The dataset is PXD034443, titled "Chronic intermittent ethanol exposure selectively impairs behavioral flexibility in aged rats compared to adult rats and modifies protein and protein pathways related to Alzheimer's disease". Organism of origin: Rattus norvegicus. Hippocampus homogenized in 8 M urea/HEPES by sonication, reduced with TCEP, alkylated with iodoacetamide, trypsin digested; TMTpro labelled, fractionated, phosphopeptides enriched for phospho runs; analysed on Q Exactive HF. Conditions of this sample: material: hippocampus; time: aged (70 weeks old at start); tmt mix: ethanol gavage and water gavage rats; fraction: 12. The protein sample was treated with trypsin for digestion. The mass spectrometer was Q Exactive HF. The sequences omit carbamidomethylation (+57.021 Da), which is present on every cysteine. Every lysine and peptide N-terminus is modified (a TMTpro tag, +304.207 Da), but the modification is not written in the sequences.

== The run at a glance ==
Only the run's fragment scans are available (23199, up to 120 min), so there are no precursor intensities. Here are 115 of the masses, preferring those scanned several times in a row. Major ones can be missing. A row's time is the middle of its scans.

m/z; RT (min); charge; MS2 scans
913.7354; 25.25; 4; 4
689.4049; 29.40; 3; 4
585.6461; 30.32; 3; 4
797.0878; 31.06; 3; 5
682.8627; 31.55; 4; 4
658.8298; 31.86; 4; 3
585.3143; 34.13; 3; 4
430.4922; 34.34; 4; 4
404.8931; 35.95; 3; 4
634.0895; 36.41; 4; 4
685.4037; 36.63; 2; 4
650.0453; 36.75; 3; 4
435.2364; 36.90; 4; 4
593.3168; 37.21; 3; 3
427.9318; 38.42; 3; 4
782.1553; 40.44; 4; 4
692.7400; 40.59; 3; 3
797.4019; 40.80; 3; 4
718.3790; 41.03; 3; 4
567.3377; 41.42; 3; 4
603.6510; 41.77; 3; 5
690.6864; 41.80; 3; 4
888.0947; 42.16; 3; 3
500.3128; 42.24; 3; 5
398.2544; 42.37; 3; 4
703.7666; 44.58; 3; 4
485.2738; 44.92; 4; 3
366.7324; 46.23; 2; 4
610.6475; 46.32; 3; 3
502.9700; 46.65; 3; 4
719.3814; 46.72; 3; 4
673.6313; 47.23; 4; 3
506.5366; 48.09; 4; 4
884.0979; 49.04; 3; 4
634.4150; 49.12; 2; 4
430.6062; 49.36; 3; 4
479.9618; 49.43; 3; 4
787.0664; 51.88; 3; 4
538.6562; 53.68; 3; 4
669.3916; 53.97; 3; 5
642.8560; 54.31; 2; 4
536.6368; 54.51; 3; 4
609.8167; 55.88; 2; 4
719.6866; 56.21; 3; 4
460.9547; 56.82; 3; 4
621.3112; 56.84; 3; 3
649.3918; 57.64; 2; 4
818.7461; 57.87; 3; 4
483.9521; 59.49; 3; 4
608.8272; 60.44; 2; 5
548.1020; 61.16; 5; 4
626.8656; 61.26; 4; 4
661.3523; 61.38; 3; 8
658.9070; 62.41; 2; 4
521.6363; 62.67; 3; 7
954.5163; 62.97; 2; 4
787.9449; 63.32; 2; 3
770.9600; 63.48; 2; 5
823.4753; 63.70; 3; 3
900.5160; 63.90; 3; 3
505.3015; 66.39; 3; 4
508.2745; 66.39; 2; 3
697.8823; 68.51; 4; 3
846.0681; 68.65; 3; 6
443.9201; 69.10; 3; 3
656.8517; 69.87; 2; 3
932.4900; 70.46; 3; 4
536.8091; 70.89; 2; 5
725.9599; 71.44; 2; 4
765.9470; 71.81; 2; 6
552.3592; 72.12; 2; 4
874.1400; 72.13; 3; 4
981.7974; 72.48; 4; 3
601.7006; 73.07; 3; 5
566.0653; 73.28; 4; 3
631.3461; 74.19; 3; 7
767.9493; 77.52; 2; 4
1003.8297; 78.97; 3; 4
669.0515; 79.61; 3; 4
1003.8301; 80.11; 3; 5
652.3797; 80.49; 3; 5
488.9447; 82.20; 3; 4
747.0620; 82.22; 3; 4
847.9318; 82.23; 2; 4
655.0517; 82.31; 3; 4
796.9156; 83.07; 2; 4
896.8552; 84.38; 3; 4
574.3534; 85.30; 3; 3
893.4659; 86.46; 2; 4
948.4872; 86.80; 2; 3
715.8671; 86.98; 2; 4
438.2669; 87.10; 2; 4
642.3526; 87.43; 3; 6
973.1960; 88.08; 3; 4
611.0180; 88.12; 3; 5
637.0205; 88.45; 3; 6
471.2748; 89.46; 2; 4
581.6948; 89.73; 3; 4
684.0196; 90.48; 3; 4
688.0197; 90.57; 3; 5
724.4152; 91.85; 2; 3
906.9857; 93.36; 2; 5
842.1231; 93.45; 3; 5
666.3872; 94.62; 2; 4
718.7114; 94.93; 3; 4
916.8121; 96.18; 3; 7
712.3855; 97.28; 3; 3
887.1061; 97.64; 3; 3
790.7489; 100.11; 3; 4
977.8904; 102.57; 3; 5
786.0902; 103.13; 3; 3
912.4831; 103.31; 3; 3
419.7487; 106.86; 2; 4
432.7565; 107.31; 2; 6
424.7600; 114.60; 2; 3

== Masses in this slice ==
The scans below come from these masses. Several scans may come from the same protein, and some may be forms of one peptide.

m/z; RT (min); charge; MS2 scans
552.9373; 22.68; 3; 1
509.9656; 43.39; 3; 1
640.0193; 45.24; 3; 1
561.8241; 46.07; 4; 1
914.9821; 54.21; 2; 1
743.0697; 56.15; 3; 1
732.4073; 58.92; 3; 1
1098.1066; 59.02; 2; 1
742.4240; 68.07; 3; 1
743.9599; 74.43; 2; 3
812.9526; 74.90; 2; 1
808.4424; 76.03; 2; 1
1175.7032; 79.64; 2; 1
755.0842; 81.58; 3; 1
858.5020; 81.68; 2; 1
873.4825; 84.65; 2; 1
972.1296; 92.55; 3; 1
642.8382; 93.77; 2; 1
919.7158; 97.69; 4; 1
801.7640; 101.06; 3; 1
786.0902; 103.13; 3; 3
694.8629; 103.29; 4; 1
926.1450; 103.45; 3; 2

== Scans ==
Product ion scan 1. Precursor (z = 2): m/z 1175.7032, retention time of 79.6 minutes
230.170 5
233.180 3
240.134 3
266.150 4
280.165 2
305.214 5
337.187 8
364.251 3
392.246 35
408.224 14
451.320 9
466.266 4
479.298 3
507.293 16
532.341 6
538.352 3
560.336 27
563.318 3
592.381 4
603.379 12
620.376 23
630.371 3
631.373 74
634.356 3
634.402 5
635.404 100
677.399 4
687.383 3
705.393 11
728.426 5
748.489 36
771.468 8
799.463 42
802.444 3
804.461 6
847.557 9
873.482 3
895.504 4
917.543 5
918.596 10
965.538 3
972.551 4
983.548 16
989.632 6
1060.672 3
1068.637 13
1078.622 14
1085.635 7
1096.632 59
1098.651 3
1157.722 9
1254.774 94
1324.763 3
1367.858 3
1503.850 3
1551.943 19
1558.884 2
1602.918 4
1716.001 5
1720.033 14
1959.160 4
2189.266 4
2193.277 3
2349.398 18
Sequence: SPAAPAPSLPPAAAVLPSK (confidence 0.99)
Protein: Reticulon-4 (Rtn4, Q9JK11)
Fragment annotation: y1 at 451.320, y2 at 538.352, y3 at 635.404, y4 at 748.489, y5 at 847.557, y6 at 918.596, y7 at 989.632, y8 at 1060.672, y9 at 1157.722, y10 at 1254.774, y11 at 1367.858, y13 at 1551.943, y15 at 1720.033, y18 at 1959.160, b1 at 392.246, b3 at 560.336, b4 at 631.373, b5 at 728.426, b6 at 799.463, b8 at 983.548, b9 at 1096.632, b14 at 1503.850, b15 at 1602.918, b16 at 1716.001, b8-H2O at 965.538, b9-H2O at 1078.622, a1 at 364.251, a3 at 532.341, a4 at 603.379, a6 at 771.468, a9 at 1068.637, PAA internal at 240.134, PAP internal at 266.150, PAAP internal at 337.187, PAAPA internal at 408.224, PAPSL internal at 466.266, PPAAAV internal at 507.293, PAPSLP internal at 563.318, tag ion at 305.214

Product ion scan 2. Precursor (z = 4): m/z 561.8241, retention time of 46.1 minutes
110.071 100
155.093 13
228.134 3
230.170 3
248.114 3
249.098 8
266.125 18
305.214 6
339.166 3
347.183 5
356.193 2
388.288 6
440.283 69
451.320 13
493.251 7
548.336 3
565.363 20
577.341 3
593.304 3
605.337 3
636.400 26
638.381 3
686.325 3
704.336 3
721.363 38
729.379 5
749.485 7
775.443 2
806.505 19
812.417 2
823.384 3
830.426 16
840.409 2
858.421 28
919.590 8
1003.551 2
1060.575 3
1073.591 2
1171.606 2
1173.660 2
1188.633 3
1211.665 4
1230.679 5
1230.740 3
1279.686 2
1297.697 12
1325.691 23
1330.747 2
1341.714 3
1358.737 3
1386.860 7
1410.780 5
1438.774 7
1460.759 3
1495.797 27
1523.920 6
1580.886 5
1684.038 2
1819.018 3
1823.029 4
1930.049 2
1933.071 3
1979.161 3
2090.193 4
Sequence: HQVQIDHYLGLANK (confidence 0.90)
Protein: Reticulon-4 (Rtn4, Q9JK11)
Fragment annotation: y1 at 451.320, y2 at 565.363, y3 at 636.400, y4 at 749.485, y5 at 806.505, y6 at 919.590, b8 at 1325.691, b9 at 1438.774, b10 at 1495.797, y2-NH3 at 548.336, a8 at 1297.697, a9 at 1410.780, QV internal at 228.134, QVQ internal at 356.193, immonium H at 110.071, tag ion at 305.214

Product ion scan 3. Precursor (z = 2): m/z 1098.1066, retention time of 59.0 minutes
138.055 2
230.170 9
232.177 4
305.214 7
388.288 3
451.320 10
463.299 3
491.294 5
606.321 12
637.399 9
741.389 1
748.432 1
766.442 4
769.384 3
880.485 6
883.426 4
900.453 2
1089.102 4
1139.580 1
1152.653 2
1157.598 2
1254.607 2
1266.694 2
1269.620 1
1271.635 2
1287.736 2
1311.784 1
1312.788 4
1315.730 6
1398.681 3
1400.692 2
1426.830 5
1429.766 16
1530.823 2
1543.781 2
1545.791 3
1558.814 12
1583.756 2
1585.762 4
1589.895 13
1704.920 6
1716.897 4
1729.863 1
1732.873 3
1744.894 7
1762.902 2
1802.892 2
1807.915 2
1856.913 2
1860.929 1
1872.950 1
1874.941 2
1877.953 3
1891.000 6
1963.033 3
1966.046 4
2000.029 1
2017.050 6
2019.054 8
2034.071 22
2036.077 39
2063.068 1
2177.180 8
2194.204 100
Sequence: WDYNKNEWK (confidence 0.99)
Protein: Cytochrome c oxidase subunit 4 isoform 1, mitochondrial (Cox4i1, P10888)
Fragment annotation: y1 at 451.320, y2 at 637.399, y3 at 766.442, y4 at 880.485, y5 at 1312.788, y6 at 1426.830, y7 at 1589.895, y8 at 1704.920, b1 at 491.294, b2 at 606.321, b3 at 769.384, b4 at 883.426, b5 at 1315.730, b6 at 1429.766, b7 at 1558.814, b8 at 1744.894, y3-H2O at 748.432, a1 at 463.299, a3 at 741.389, a5 at 1287.736, a7 at 1530.823, a8 at 1716.897, p-H2O++ at 1089.102, tag ion at 305.214

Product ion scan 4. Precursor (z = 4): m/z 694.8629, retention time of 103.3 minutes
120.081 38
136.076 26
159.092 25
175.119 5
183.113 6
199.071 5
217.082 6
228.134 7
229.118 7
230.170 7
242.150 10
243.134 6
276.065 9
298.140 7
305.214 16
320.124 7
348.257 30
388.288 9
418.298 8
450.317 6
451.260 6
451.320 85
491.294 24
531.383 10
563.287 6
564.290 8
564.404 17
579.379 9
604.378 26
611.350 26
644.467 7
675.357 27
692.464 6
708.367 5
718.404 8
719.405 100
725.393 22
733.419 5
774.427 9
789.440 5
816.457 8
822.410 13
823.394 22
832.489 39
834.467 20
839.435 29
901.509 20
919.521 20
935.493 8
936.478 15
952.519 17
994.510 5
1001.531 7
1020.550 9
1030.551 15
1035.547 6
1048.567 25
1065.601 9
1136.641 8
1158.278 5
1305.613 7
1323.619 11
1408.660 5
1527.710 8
Sequence: WIDLSECDFGLALLNNCK (confidence 0.99)
Protein: Alpha-mannosidase 2C1 (Man2c1, P21139)
Fragment annotation: y1 at 451.320, y2 at 611.350, y3 at 725.393, y4 at 839.435, y5 at 952.519, y6 at 1065.601, y7 at 1136.641, b1 at 491.294, b2 at 604.378, b3 at 719.405, b4 at 832.489, b5 at 919.521, b6 at 1048.567, b8 at 1323.619, b10 at 1527.710, y3-NH3 at 708.367, y4-NH3 at 822.410, y5-NH3 at 935.493, b5-H2O at 901.509, b6-H2O at 1030.551, b8-H2O at 1305.613, SE-H2O internal at 199.071, SE internal at 217.082, LN internal at 228.134, ID internal at 229.118, GLA internal at 242.150, CD internal at 276.065, DFG internal at 320.124, immonium F at 120.081, immonium W at 159.092, tag ion at 305.214

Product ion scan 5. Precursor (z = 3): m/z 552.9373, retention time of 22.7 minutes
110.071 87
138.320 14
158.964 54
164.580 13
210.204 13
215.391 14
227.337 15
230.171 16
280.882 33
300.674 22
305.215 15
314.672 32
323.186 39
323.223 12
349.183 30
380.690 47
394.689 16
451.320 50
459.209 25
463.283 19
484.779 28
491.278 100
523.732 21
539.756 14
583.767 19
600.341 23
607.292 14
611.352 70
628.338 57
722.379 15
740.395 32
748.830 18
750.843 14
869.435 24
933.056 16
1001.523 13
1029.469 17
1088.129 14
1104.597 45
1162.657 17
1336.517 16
Sequence: GEHCEECK (confidence 0.99)
Protein: Multiple epidermal growth factor-like domains protein 9 (Megf9, A6J807)
Fragment annotation: y1 at 451.320, y2 at 611.352, y3 at 740.395, y4 at 869.435, y5 at 1029.469, y6++ at 583.767, b2 at 491.278, b3 at 628.338, b3++ at 314.672, b4++ at 394.689, b5++ at 459.209, b6++ at 523.732, y3-H2O at 722.379, a2 at 463.283, a3 at 600.341, immonium H at 110.071, tag ion at 305.215

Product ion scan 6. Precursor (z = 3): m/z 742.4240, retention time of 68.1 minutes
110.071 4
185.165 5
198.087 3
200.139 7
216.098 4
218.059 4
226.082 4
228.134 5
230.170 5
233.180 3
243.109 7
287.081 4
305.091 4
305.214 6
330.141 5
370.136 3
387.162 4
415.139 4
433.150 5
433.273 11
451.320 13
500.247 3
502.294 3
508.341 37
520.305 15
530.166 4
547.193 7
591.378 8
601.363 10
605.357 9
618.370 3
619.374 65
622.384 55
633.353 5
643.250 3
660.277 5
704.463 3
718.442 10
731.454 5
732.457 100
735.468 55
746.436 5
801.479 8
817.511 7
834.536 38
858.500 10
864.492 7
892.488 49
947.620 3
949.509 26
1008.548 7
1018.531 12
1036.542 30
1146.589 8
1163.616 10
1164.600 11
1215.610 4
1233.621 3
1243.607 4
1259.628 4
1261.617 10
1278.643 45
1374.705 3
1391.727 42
Sequence: QSVLCGSQNIVLNGK (confidence 0.99)
Protein: Dynactin subunit 5 (Dctn5, A0A8I6A5Z1)
Fragment annotation: y1 at 451.320, y2 at 508.341, y3 at 622.384, y4 at 735.468, y5 at 834.536, y6 at 947.620, b1 at 433.273, b2 at 520.305, b3 at 619.374, b4 at 732.457, b5 at 892.488, b6 at 949.509, b7 at 1036.542, b8 at 1164.600, b9 at 1278.643, b10 at 1391.727, y3-NH3 at 605.357, y4-NH3 at 718.442, y5-NH3 at 817.511, b2-H2O at 502.294, b3-H2O at 601.363, b7-H2O at 1018.531, b8-H2O at 1146.589, b9-NH3 at 1261.617, b10-NH3 at 1374.705, a3 at 591.378, a4 at 704.463, a5 at 864.492, a7 at 1008.548, SQ-H2O internal at 198.087, NI-CO internal at 200.139, SQ internal at 216.098, CG internal at 218.059, NI internal at 228.134, QN internal at 243.109, CGS-H2O internal at 287.081, CGS internal at 305.091, SQN internal at 330.141, GSQN internal at 387.162, CGSQ internal at 433.150, tag ion at 305.214

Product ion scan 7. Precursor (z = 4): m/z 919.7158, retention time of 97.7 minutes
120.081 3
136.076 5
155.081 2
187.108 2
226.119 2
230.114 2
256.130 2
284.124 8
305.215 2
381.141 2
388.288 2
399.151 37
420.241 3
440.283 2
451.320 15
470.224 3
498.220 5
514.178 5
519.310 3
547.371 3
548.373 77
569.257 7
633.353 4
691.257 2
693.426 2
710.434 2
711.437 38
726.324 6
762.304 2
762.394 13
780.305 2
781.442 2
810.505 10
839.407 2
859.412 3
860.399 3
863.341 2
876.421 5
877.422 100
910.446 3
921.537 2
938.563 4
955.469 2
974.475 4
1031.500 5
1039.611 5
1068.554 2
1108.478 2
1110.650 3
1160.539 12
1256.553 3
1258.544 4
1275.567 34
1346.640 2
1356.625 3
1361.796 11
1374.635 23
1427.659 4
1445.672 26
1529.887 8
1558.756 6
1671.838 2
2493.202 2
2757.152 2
Sequence: DVNEDPGEDVALLSVSFEDTEATQVYPK (confidence 0.99)
Protein: BRISC and BRCA1-A complex member 2 (Babam2, Q6P7Q1)
Fragment annotation: y1 at 451.320, y2 at 548.373, y3 at 711.437, y4 at 810.505, y5 at 938.563, y6 at 1039.611, y7 at 1110.650, b1 at 420.241, b2 at 519.310, b3 at 633.353, b4 at 762.394, b5 at 877.422, b6 at 974.475, b7 at 1031.500, b8 at 1160.539, b9 at 1275.567, b10 at 1374.635, b11 at 1445.672, b12 at 1558.756, b13 at 1671.838, y3-H2O at 693.426, y5-NH3 at 921.537, b5-H2O at 859.412, b5-NH3 at 860.399, b9-NH3 at 1258.544, b10-H2O at 1356.625, b11-H2O at 1427.659, a10 at 1346.640, PG internal at 155.081, SV internal at 187.108, TQ internal at 230.114, PGE internal at 284.124, EDPG internal at 399.151, PGEDV internal at 498.220, PGEDVA internal at 569.257, immonium F at 120.081, immonium Y at 136.076, tag ion at 305.215

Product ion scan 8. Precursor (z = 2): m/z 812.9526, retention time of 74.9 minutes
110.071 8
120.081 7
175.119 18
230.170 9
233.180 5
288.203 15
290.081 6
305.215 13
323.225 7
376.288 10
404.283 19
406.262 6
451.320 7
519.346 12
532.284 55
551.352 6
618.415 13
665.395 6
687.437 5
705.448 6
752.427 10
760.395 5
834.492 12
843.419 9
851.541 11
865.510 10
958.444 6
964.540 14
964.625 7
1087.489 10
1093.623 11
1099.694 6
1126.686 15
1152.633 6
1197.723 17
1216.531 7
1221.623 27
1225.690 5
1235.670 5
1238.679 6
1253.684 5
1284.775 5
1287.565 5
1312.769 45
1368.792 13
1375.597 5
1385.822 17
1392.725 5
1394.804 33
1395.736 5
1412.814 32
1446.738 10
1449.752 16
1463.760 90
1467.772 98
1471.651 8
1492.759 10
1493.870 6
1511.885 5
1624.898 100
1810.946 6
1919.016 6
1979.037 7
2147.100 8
Sequence: VFNSIIDASAQR (confidence 0.99)
Protein: Exportin-6 (Xpo6, A6I931)
Fragment annotation: y1 at 175.119, y5 at 532.284, y7 at 760.395, y11 at 1221.623, b1 at 404.283, b2 at 551.352, b3 at 665.395, b4 at 752.427, b5 at 865.510, b7 at 1093.623, a1 at 376.288, p at 1624.898, immonium F at 120.081, tag ion at 305.215

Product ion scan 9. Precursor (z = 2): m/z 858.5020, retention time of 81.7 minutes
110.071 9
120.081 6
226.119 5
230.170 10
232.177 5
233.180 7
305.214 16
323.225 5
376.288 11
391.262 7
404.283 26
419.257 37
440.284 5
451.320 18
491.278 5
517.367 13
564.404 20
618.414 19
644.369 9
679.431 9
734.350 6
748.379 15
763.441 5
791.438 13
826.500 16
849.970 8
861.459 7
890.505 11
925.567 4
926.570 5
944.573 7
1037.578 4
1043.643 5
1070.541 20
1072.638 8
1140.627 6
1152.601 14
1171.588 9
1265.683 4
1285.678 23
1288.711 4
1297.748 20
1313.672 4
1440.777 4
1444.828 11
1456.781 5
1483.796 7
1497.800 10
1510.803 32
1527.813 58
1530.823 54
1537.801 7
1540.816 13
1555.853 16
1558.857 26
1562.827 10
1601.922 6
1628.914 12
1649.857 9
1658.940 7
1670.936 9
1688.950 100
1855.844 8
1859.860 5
Sequence: NPQFVFDIK (confidence 0.99)
Protein: Plexin C1 (Plxnc1, A0A8I5ZKT8)
Fragment annotation: y1 at 451.320, y2 at 564.404, y3 at 679.431, y4 at 826.500, y5 at 925.567, y6 at 1072.638, y8 at 1297.748, b1 at 419.257, b3 at 644.369, b4 at 791.438, b5 at 890.505, b6 at 1037.578, b7 at 1152.601, b8 at 1265.683, a1 at 391.262, a4 at 763.441, PQFVFD internal at 734.350, immonium F at 120.081, tag ion at 305.214

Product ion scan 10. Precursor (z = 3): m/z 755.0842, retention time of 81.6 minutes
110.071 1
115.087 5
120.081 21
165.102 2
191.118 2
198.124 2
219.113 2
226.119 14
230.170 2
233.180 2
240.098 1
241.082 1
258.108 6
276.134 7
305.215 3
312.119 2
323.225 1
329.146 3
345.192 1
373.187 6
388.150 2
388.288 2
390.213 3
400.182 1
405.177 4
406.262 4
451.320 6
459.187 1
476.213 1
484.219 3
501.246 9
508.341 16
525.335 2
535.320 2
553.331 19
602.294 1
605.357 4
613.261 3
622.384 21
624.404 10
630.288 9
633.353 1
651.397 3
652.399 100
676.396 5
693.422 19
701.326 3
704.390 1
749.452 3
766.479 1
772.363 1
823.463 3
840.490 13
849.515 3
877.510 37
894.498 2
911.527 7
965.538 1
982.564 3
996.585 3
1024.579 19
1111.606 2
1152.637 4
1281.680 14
Sequence: TFVPQFQEAAFANGK (confidence 0.99)
Protein: BRISC and BRCA1-A complex member 2 (Babam2, Q6P7Q1)
Fragment annotation: y1 at 451.320, y2 at 508.341, y3 at 622.384, y4 at 693.422, y5 at 840.490, y6 at 911.527, y7 at 982.564, y8 at 1111.606, b1 at 406.262, b2 at 553.331, b3 at 652.399, b4 at 749.452, b5 at 877.510, b6 at 1024.579, b7 at 1152.637, b8 at 1281.680, y3-NH3 at 605.357, y4-NH3 at 676.396, y5-NH3 at 823.463, y6-NH3 at 894.498, y7-NH3 at 965.538, b2-H2O at 535.320, a2 at 525.335, a3 at 624.404, a5 at 849.515, a6 at 996.585, AF-CO internal at 191.118, PQ-CO internal at 198.124, AF internal at 219.113, PQ internal at 226.119, QE-H2O internal at 240.098, QE internal at 258.108, QF internal at 276.134, QEA internal at 329.146, PQF internal at 373.187, QEAA internal at 400.182, FQE internal at 405.177, FQEA internal at 476.213, PQFQ internal at 501.246, PQFQE internal at 630.288, PQFQEA internal at 701.326, immonium F at 120.081, tag ion at 305.215

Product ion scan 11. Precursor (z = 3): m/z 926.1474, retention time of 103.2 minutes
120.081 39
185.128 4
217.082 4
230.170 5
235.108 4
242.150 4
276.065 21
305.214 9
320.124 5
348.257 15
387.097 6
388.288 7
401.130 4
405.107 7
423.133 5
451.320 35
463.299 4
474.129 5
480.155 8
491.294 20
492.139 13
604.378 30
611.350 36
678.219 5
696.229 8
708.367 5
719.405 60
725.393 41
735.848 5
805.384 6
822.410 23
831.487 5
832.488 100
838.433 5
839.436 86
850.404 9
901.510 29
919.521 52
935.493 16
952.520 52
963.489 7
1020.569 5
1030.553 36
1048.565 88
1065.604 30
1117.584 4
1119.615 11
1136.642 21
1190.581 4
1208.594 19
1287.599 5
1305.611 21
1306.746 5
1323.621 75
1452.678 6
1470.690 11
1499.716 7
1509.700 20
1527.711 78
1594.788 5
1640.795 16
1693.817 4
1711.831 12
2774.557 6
Same neutral mass as scan 4, in a different charge state and at about the same time. The peaks in common include scan 4's b10, y1, y2, y3, y4, y5, y6 and y7.
Sequence: WIDLSECDFGLALLNNCK (confidence 0.99)
Protein: Alpha-mannosidase 2C1 (Man2c1, P21139)
Fragment annotation: y1 at 451.320, y2 at 611.350, y3 at 725.393, y4 at 839.436, y5 at 952.520, y6 at 1065.604, y7 at 1136.642, y9 at 1306.746, b1 at 491.294, b2 at 604.378, b3 at 719.405, b4 at 832.488, b5 at 919.521, b6 at 1048.565, b7 at 1208.594, b8 at 1323.621, b9 at 1470.690, b10 at 1527.711, b11 at 1640.795, b12 at 1711.831, y3-NH3 at 708.367, y4-NH3 at 822.410, y5-NH3 at 935.493, y7-NH3 at 1119.615, b5-H2O at 901.510, b6-H2O at 1030.553, b7-H2O at 1190.581, b8-H2O at 1305.611, b9-H2O at 1452.678, b10-H2O at 1509.700, b12-H2O at 1693.817, a1 at 463.299, a6 at 1020.569, a10 at 1499.716, LA internal at 185.128, SE internal at 217.082, GLA internal at 242.150, CD internal at 276.065, DFG internal at 320.124, ECD-H2O internal at 387.097, ECD internal at 405.107, CDF internal at 423.133, CDFG internal at 480.155, SECD internal at 492.139, immonium F at 120.081, tag ion at 305.214

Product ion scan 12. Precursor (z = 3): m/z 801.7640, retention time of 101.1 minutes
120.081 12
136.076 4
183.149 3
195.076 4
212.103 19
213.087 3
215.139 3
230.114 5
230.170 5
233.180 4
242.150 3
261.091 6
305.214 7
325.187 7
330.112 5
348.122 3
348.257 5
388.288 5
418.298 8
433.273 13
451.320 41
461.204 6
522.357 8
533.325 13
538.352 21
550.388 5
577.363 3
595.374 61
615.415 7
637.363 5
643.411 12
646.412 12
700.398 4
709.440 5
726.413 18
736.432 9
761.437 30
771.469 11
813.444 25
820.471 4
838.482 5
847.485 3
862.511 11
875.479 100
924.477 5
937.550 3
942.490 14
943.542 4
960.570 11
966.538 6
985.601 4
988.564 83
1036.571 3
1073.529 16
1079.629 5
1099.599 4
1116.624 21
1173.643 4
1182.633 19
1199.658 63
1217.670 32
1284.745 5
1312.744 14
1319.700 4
Sequence: IDLDNIQTIMESMGSK (confidence 0.99)
Protein: ATPase PAAT (Paat, Q5XI46)
Fragment annotation: y1 at 451.320, y2 at 538.352, y3 at 595.374, y4 at 726.413, y5 at 813.444, y6 at 942.490, y7 at 1073.529, b1 at 418.298, b2 at 533.325, b3 at 646.412, b4 at 761.437, b5 at 875.479, b6 at 988.564, b7 at 1116.624, b8 at 1217.670, y3-H2O at 577.363, y6-H2O at 924.477, b7-NH3 at 1099.599, b8-H2O at 1199.658, b9-H2O at 1312.744, a5 at 847.485, a6 at 960.570, QT-H2O internal at 212.103, TI internal at 215.139, QT internal at 230.114, IQ internal at 242.150, ME internal at 261.091, MES-H2O internal at 330.112, MES internal at 348.122, IMES internal at 461.204, tag ion at 305.214

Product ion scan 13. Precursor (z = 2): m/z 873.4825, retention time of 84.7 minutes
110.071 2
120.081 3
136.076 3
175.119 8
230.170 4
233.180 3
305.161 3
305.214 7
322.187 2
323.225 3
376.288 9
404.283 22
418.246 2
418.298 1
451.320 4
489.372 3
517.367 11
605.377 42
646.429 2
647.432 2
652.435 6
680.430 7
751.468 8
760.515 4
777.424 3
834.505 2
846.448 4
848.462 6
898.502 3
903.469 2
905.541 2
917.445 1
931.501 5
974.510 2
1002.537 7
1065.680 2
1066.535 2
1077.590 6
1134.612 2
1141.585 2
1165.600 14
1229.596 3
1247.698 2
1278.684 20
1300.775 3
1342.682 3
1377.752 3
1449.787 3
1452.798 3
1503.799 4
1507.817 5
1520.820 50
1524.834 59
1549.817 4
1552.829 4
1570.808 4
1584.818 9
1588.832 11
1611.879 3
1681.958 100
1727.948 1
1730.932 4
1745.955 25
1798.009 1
Sequence: VIYAM[Oxidation]AGDGLLFR (confidence 0.99)
Protein: Solute carrier family 7, member 14 (Slc7a14, D3ZSU3)
Fragment annotation: y1 at 175.119, y2 at 322.187, y5 at 605.377, y7 at 777.424, y8 at 848.462, y10 at 1066.535, y11 at 1229.596, y12 at 1342.682, b1 at 404.283, b2 at 517.367, b3 at 680.430, b4 at 751.468, b5 at 898.502, b8 at 1141.585, y2-NH3 at 305.161, y3-NH3 at 418.246, y9-CH4SO at 931.501, y10-CH4SO at 1002.537, y11-CH4SO at 1165.600, y12-CH4SO at 1278.684, b5-CH4SO at 834.505, b6-CH4SO at 905.541, b8-CH4SO at 1077.590, b9-CH4SO at 1134.612, b10-CH4SO at 1247.698, a1 at 376.288, a2 at 489.372, a3 at 652.435, p at 1745.955, immonium F at 120.081, immonium Y at 136.076, tag ion at 305.214

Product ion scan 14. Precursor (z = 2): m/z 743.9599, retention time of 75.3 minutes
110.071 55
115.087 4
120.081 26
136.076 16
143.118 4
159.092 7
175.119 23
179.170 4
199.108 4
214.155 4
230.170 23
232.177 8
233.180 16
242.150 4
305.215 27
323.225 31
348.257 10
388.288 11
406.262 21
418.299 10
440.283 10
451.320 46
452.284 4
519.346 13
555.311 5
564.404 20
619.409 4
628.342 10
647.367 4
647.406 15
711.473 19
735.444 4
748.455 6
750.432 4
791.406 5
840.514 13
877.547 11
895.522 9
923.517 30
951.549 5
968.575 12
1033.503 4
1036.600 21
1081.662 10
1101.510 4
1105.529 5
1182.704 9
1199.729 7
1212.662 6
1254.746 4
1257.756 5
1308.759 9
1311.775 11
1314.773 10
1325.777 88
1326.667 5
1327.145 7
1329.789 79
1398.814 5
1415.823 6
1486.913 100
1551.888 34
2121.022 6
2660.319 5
Sequence: LTQEFLK (confidence 0.60); alternatively none of these (confidence 0.40)
Fragment annotation: y1 at 451.320, y2 at 564.404, y3 at 711.473, y4 at 840.514, y5 at 968.575, b1 at 418.299, b2 at 519.346, b3 at 647.406, b5 at 923.517, b6 at 1036.600, y5-NH3 at 951.549, a3 at 619.409, a5 at 895.522, p-NH3++ at 735.444, p at 1486.913, immonium F at 120.081, tag ion at 305.215

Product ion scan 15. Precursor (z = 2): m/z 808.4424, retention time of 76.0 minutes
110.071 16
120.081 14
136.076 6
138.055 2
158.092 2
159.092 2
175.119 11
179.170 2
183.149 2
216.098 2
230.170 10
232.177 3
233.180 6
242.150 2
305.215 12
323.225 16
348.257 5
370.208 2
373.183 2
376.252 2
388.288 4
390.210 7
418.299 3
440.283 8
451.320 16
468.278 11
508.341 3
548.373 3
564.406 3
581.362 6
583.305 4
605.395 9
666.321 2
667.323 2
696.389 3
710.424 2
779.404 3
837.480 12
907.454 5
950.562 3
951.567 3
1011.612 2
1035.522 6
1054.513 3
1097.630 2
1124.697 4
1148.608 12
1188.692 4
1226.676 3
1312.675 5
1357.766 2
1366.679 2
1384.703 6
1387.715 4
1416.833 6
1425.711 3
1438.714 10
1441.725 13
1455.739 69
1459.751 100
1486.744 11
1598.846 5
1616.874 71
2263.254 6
Sequence: YLQQIFESQR (confidence 0.99)
Protein: SWI/SNF related, matrix associated, actin dependent regulator of chromatin, subfamily d, member 1 (Smarcd1, D3ZBS9)
Fragment annotation: y1 at 175.119, y3 at 390.210, y5 at 666.321, y6 at 779.404, y8 at 1035.522, y9 at 1148.608, b1 at 468.278, b2 at 581.362, b4 at 837.480, b5 at 950.562, b6 at 1097.630, b7 at 1226.676, y1-NH3 at 158.092, y3-NH3 at 373.183, a1 at 440.283, immonium F at 120.081, immonium Y at 136.076, tag ion at 305.215

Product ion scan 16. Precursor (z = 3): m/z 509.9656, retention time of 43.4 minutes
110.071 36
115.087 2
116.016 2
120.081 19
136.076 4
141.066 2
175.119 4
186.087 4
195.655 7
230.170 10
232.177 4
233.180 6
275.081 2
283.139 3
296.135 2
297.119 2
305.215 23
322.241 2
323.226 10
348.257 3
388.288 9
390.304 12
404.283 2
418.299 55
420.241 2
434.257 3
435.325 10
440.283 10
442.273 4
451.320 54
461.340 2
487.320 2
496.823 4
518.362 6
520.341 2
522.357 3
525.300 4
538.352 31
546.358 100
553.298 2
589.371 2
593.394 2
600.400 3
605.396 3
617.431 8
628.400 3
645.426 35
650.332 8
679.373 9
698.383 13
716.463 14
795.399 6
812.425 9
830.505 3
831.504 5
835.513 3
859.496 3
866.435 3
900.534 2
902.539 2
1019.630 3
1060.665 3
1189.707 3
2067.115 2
Sequence: IQVANCSK (confidence 0.99)
Protein: Plexin C1 (Plxnc1, A0A8I5ZKT8)
Fragment annotation: y1 at 451.320, y2 at 538.352, y3 at 698.383, y4 at 812.425, b1 at 418.299, b2 at 546.358, b3 at 645.426, b4 at 716.463, b5 at 830.505, y2-H2O at 520.341, y4-NH3 at 795.399, y5-NH3 at 866.435, b3-NH3 at 628.400, a1 at 390.304, a2 at 518.362, a3 at 617.431, AN internal at 186.087, NC internal at 275.081, tag ion at 305.215

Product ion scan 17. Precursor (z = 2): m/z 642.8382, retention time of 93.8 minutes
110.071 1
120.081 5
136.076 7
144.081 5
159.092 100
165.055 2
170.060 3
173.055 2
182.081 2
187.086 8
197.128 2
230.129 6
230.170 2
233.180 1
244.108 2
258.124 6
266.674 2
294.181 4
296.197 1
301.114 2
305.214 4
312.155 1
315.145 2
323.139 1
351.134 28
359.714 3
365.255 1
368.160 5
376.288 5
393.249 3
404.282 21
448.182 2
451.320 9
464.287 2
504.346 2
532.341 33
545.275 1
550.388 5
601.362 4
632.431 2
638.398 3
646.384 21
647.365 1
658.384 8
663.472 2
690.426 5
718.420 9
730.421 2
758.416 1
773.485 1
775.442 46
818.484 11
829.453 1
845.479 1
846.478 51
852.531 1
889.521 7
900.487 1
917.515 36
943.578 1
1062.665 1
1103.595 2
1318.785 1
Sequence: VQWGAAWY (confidence 0.99)
Protein: Solute carrier family 7, member 14 (Slc7a14, D3ZSU3)
Fragment annotation: y1 at 182.081, y2 at 368.160, b1 at 404.282, b2 at 532.341, b3 at 718.420, b4 at 775.442, b5 at 846.478, b6 at 917.515, b7 at 1103.595, b4-NH3 at 758.416, b5-NH3 at 829.453, b6-NH3 at 900.487, a1 at 376.288, a2 at 504.346, a3 at 690.426, a5 at 818.484, a6 at 889.521, AW-CO internal at 230.129, WG internal at 244.108, AW internal at 258.124, QW internal at 315.145, immonium Y at 136.076, immonium W at 159.092, tag ion at 305.214

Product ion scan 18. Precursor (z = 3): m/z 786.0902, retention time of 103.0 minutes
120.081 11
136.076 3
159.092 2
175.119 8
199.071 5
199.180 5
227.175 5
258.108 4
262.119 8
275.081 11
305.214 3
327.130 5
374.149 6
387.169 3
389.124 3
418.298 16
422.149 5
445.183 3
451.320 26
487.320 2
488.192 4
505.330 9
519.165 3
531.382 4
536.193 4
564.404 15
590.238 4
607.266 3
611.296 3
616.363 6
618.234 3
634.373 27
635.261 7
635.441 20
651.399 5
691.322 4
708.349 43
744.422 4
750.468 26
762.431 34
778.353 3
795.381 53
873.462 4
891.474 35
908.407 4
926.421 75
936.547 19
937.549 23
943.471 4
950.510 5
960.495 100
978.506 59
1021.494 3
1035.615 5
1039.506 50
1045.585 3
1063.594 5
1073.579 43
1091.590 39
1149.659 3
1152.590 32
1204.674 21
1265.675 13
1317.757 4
Sequence: LSEQESLLLLMSPSMAFR (confidence 0.99)
Protein: Breakpoint cluster region protein (Bcr, F1LXF1)
Fragment annotation: y1 at 175.119, y5 at 611.296, y6 at 708.349, y7 at 795.381, y8 at 926.421, y9 at 1039.506, y10 at 1152.590, y11 at 1265.675, b1 at 418.298, b2 at 505.330, b3 at 634.373, b4 at 762.431, b5 at 891.474, b6 at 978.506, b7 at 1091.590, b8 at 1204.674, b9 at 1317.757, y6-NH3 at 691.322, y7-NH3 at 778.353, y8-H2O at 908.407, y9-H2O at 1021.494, b2-H2O at 487.320, b3-H2O at 616.363, b4-H2O at 744.422, b5-H2O at 873.462, b6-H2O at 960.495, b7-H2O at 1073.579, a6 at 950.510, a7 at 1063.594, LL-CO internal at 199.180, LL internal at 227.175, EQ internal at 258.108, PSMA internal at 387.169, immonium F at 120.081, tag ion at 305.214

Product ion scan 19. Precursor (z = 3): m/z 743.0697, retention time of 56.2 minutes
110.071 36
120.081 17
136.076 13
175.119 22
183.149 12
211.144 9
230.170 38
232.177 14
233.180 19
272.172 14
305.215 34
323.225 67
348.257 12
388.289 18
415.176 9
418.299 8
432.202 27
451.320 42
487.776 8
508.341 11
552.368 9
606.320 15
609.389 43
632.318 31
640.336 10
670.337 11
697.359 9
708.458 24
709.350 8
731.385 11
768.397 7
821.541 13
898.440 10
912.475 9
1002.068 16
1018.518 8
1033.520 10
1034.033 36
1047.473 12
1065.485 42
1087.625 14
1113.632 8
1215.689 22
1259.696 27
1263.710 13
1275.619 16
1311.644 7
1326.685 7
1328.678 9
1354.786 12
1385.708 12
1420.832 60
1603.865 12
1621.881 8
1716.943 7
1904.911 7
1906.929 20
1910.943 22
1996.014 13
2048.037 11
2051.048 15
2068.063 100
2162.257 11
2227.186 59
Sequence: no confident match

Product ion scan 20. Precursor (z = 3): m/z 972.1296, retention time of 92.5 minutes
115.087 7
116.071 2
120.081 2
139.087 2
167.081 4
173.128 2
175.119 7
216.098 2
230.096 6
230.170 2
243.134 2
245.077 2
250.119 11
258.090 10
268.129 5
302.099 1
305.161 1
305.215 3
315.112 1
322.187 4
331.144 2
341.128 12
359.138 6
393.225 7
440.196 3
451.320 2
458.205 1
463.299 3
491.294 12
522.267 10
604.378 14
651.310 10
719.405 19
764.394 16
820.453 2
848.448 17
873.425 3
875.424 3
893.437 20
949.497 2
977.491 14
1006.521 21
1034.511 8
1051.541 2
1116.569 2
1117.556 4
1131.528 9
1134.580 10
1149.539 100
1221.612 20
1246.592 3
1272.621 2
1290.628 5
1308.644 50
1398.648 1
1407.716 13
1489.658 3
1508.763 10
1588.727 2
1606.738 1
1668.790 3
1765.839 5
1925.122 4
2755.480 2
Sequence: WIDEEGDPCTVSSQLELEEAFR (confidence 0.99)
Protein: Protein kinase C iota type (Prkci, F1M7Y5)
Fragment annotation: y1 at 175.119, y2 at 322.187, y3 at 393.225, y4 at 522.267, y5 at 651.310, y6 at 764.394, y7 at 893.437, y8 at 1006.521, y9 at 1134.580, y10 at 1221.612, y11 at 1308.644, y12 at 1407.716, y13 at 1508.763, y14 at 1668.790, y15 at 1765.839, b1 at 491.294, b2 at 604.378, b3 at 719.405, b4 at 848.448, b5 at 977.491, b6 at 1034.511, b7 at 1149.539, b8 at 1246.592, b11 at 1606.738, y2-NH3 at 305.161, y7-H2O at 875.424, y9-H2O at 1116.569, y9-NH3 at 1117.556, y11-H2O at 1290.628, b7-H2O at 1131.528, b10-H2O at 1489.658, b11-H2O at 1588.727, a1 at 463.299, a4 at 820.453, a5 at 949.497, SQ internal at 216.098, PC-CO internal at 230.096, LE internal at 243.134, DE internal at 245.077, PC internal at 258.090, EGD internal at 302.099, PCT-H2O internal at 341.128, PCT internal at 359.138, PCTV internal at 458.205, immonium F at 120.081, tag ion at 305.215

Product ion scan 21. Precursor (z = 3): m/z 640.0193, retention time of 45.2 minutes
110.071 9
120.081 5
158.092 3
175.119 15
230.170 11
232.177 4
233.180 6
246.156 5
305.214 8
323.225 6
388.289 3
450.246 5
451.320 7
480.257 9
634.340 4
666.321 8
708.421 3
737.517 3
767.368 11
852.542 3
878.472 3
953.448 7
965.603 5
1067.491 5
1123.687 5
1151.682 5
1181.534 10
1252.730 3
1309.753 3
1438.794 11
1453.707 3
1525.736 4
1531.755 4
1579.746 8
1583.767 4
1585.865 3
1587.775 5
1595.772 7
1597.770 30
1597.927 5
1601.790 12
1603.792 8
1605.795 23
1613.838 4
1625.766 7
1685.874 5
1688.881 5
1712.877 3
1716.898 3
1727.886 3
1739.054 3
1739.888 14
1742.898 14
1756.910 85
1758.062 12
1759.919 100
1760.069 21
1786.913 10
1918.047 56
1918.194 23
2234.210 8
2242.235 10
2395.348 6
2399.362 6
Sequence: KNNWTGEFSAR (confidence 0.99)
Protein: BRISC and BRCA1-A complex member 2 (Babam2, Q6P7Q1)
Fragment annotation: y1 at 175.119, y2 at 246.156, y4 at 480.257, y6 at 666.321, y7 at 767.368, y8 at 953.448, y9 at 1067.491, y10 at 1181.534, b1 at 737.517, b3 at 965.603, b4 at 1151.682, b5 at 1252.730, b6 at 1309.753, b7 at 1438.794, b8 at 1585.865, y1-NH3 at 158.092, a4 at 1123.687, p-NH3+++ at 634.340, p at 1918.047, immonium F at 120.081, tag ion at 305.214

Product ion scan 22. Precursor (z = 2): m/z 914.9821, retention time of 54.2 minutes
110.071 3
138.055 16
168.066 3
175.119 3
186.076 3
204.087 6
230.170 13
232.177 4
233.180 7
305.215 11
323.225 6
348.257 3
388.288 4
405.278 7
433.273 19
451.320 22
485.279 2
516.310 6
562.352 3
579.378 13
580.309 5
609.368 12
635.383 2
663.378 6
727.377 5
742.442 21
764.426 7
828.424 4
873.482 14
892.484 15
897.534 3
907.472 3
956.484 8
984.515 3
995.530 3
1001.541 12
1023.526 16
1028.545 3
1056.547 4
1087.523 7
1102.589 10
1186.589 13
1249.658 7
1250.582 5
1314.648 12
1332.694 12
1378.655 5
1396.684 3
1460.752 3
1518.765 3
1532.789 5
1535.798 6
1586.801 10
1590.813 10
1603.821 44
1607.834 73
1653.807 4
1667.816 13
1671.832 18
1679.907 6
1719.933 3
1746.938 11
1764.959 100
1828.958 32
Sequence: QM[Oxidation]FTQMYQK (confidence 0.99)
Protein: Annexin (Anxa7, F7F6D1)
Fragment annotation: y1 at 451.320, y2 at 579.378, y3 at 742.442, y4 at 873.482, y5 at 1001.541, y6 at 1102.589, y7 at 1249.658, y8 at 1396.684, b1 at 433.273, b2 at 580.309, b3 at 727.377, b4 at 828.424, b5 at 956.484, b6 at 1087.523, b7 at 1250.582, b8 at 1378.655, y2-NH3 at 562.352, y5-NH3 at 984.515, y8-CH4SO at 1332.694, b2-CH4SO at 516.310, b3-CH4SO at 663.378, b4-CH4SO at 764.426, b5-CH4SO at 892.484, b6-CH4SO at 1023.526, b7-CH4SO at 1186.589, b8-CH4SO at 1314.648, a1 at 405.278, p at 1828.958, tag ion at 305.215

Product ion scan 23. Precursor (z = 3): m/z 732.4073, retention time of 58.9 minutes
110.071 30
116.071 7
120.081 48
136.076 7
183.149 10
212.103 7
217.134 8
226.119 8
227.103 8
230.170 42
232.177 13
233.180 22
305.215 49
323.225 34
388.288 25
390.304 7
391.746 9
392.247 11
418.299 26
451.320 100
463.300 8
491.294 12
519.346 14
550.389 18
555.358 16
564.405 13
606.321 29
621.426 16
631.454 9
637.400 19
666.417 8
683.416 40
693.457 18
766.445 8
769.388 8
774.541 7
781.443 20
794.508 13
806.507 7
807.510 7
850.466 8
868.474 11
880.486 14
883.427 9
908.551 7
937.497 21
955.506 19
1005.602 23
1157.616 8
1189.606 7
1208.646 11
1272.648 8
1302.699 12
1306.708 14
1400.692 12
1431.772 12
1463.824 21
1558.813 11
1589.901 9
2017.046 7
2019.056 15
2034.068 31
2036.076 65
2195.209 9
Same neutral mass as scan 3, at another charge and at about the same time. The peaks in common include that scan's b3, b4, b7, y1, y2, y3, y4 and y7.
Sequence: WDYNKNEWK (confidence 0.99)
Protein: Cytochrome c oxidase subunit 4 isoform 1, mitochondrial (Cox4i1, P10888)
Fragment annotation: y1 at 451.320, y2 at 637.400, y3 at 766.445, y4 at 880.486, y7 at 1589.901, b1 at 491.294, b2 at 606.321, b3 at 769.388, b4 at 883.427, b7 at 1558.813, a1 at 463.300, p at 2195.209, immonium Y at 136.076, tag ion at 305.215

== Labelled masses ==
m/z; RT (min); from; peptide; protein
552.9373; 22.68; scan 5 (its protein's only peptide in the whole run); GEHCEECK; Megf9 (rests on one peptide)
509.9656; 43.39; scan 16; IQVANCSK; Plxnc1
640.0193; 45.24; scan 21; KNNWTGEFSAR; Babam2
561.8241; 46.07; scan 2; HQVQIDHYLGLANK; Rtn4
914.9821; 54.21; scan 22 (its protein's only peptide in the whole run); QM[Oxidation]FTQMYQK; Anxa7 (rests on one peptide)
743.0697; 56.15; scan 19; unlabelled; -
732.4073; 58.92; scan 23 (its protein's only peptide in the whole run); WDYNKNEWK; Cox4i1 (rests on one peptide)
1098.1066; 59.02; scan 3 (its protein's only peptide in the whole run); WDYNKNEWK; Cox4i1 (rests on one peptide)
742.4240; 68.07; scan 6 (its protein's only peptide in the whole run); QSVLCGSQNIVLNGK; Dctn5 (rests on one peptide)
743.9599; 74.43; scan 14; LTQEFLK (uncertain); -
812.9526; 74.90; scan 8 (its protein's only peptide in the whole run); VFNSIIDASAQR; Xpo6 (rests on one peptide)
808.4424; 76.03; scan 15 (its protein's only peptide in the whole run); YLQQIFESQR; Smarcd1 (rests on one peptide)
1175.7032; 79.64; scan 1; SPAAPAPSLPPAAAVLPSK; Rtn4
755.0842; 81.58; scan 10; TFVPQFQEAAFANGK; Babam2
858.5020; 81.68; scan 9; NPQFVFDIK; Plxnc1
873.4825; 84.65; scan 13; VIYAM[Oxidation]AGDGLLFR; Slc7a14
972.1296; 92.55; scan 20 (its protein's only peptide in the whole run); WIDEEGDPCTVSSQLELEEAFR; Prkci (rests on one peptide)
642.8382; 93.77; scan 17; VQWGAAWY; Slc7a14
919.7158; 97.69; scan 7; DVNEDPGEDVALLSVSFEDTEATQVYPK; Babam2
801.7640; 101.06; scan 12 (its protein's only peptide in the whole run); IDLDNIQTIMESMGSK; Paat (rests on one peptide)
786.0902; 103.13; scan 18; LSEQESLLLLMSPSMAFR; Bcr
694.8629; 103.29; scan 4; WIDLSECDFGLALLNNCK; Man2c1
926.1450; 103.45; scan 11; WIDLSECDFGLALLNNCK; Man2c1

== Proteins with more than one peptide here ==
- Scans 1 and 2: 2 peptides of Reticulon-4 (Rtn4, Q9JK11). These scans cover residues 111-129 and 1129-1142 of its 1163 residues.
- Scans 7, 10 and 21: 3 peptides of BRISC and BRCA1-A complex member 2 (Babam2, Q6P7Q1). These scans cover residues 162-172, 191-218 and 368-382 of its 383 residues.
- Scans 9 and 16: 2 peptides of Plexin C1 (Plxnc1, A0A8I5ZKT8). These scans cover residues 635-642 and 1616-1624 of its 1759 residues.
- Scans 13 and 17: 2 peptides of Solute carrier family 7, member 14 (Slc7a14, D3ZSU3). These scans cover residues 13-20 and 360-372 of its 771 residues.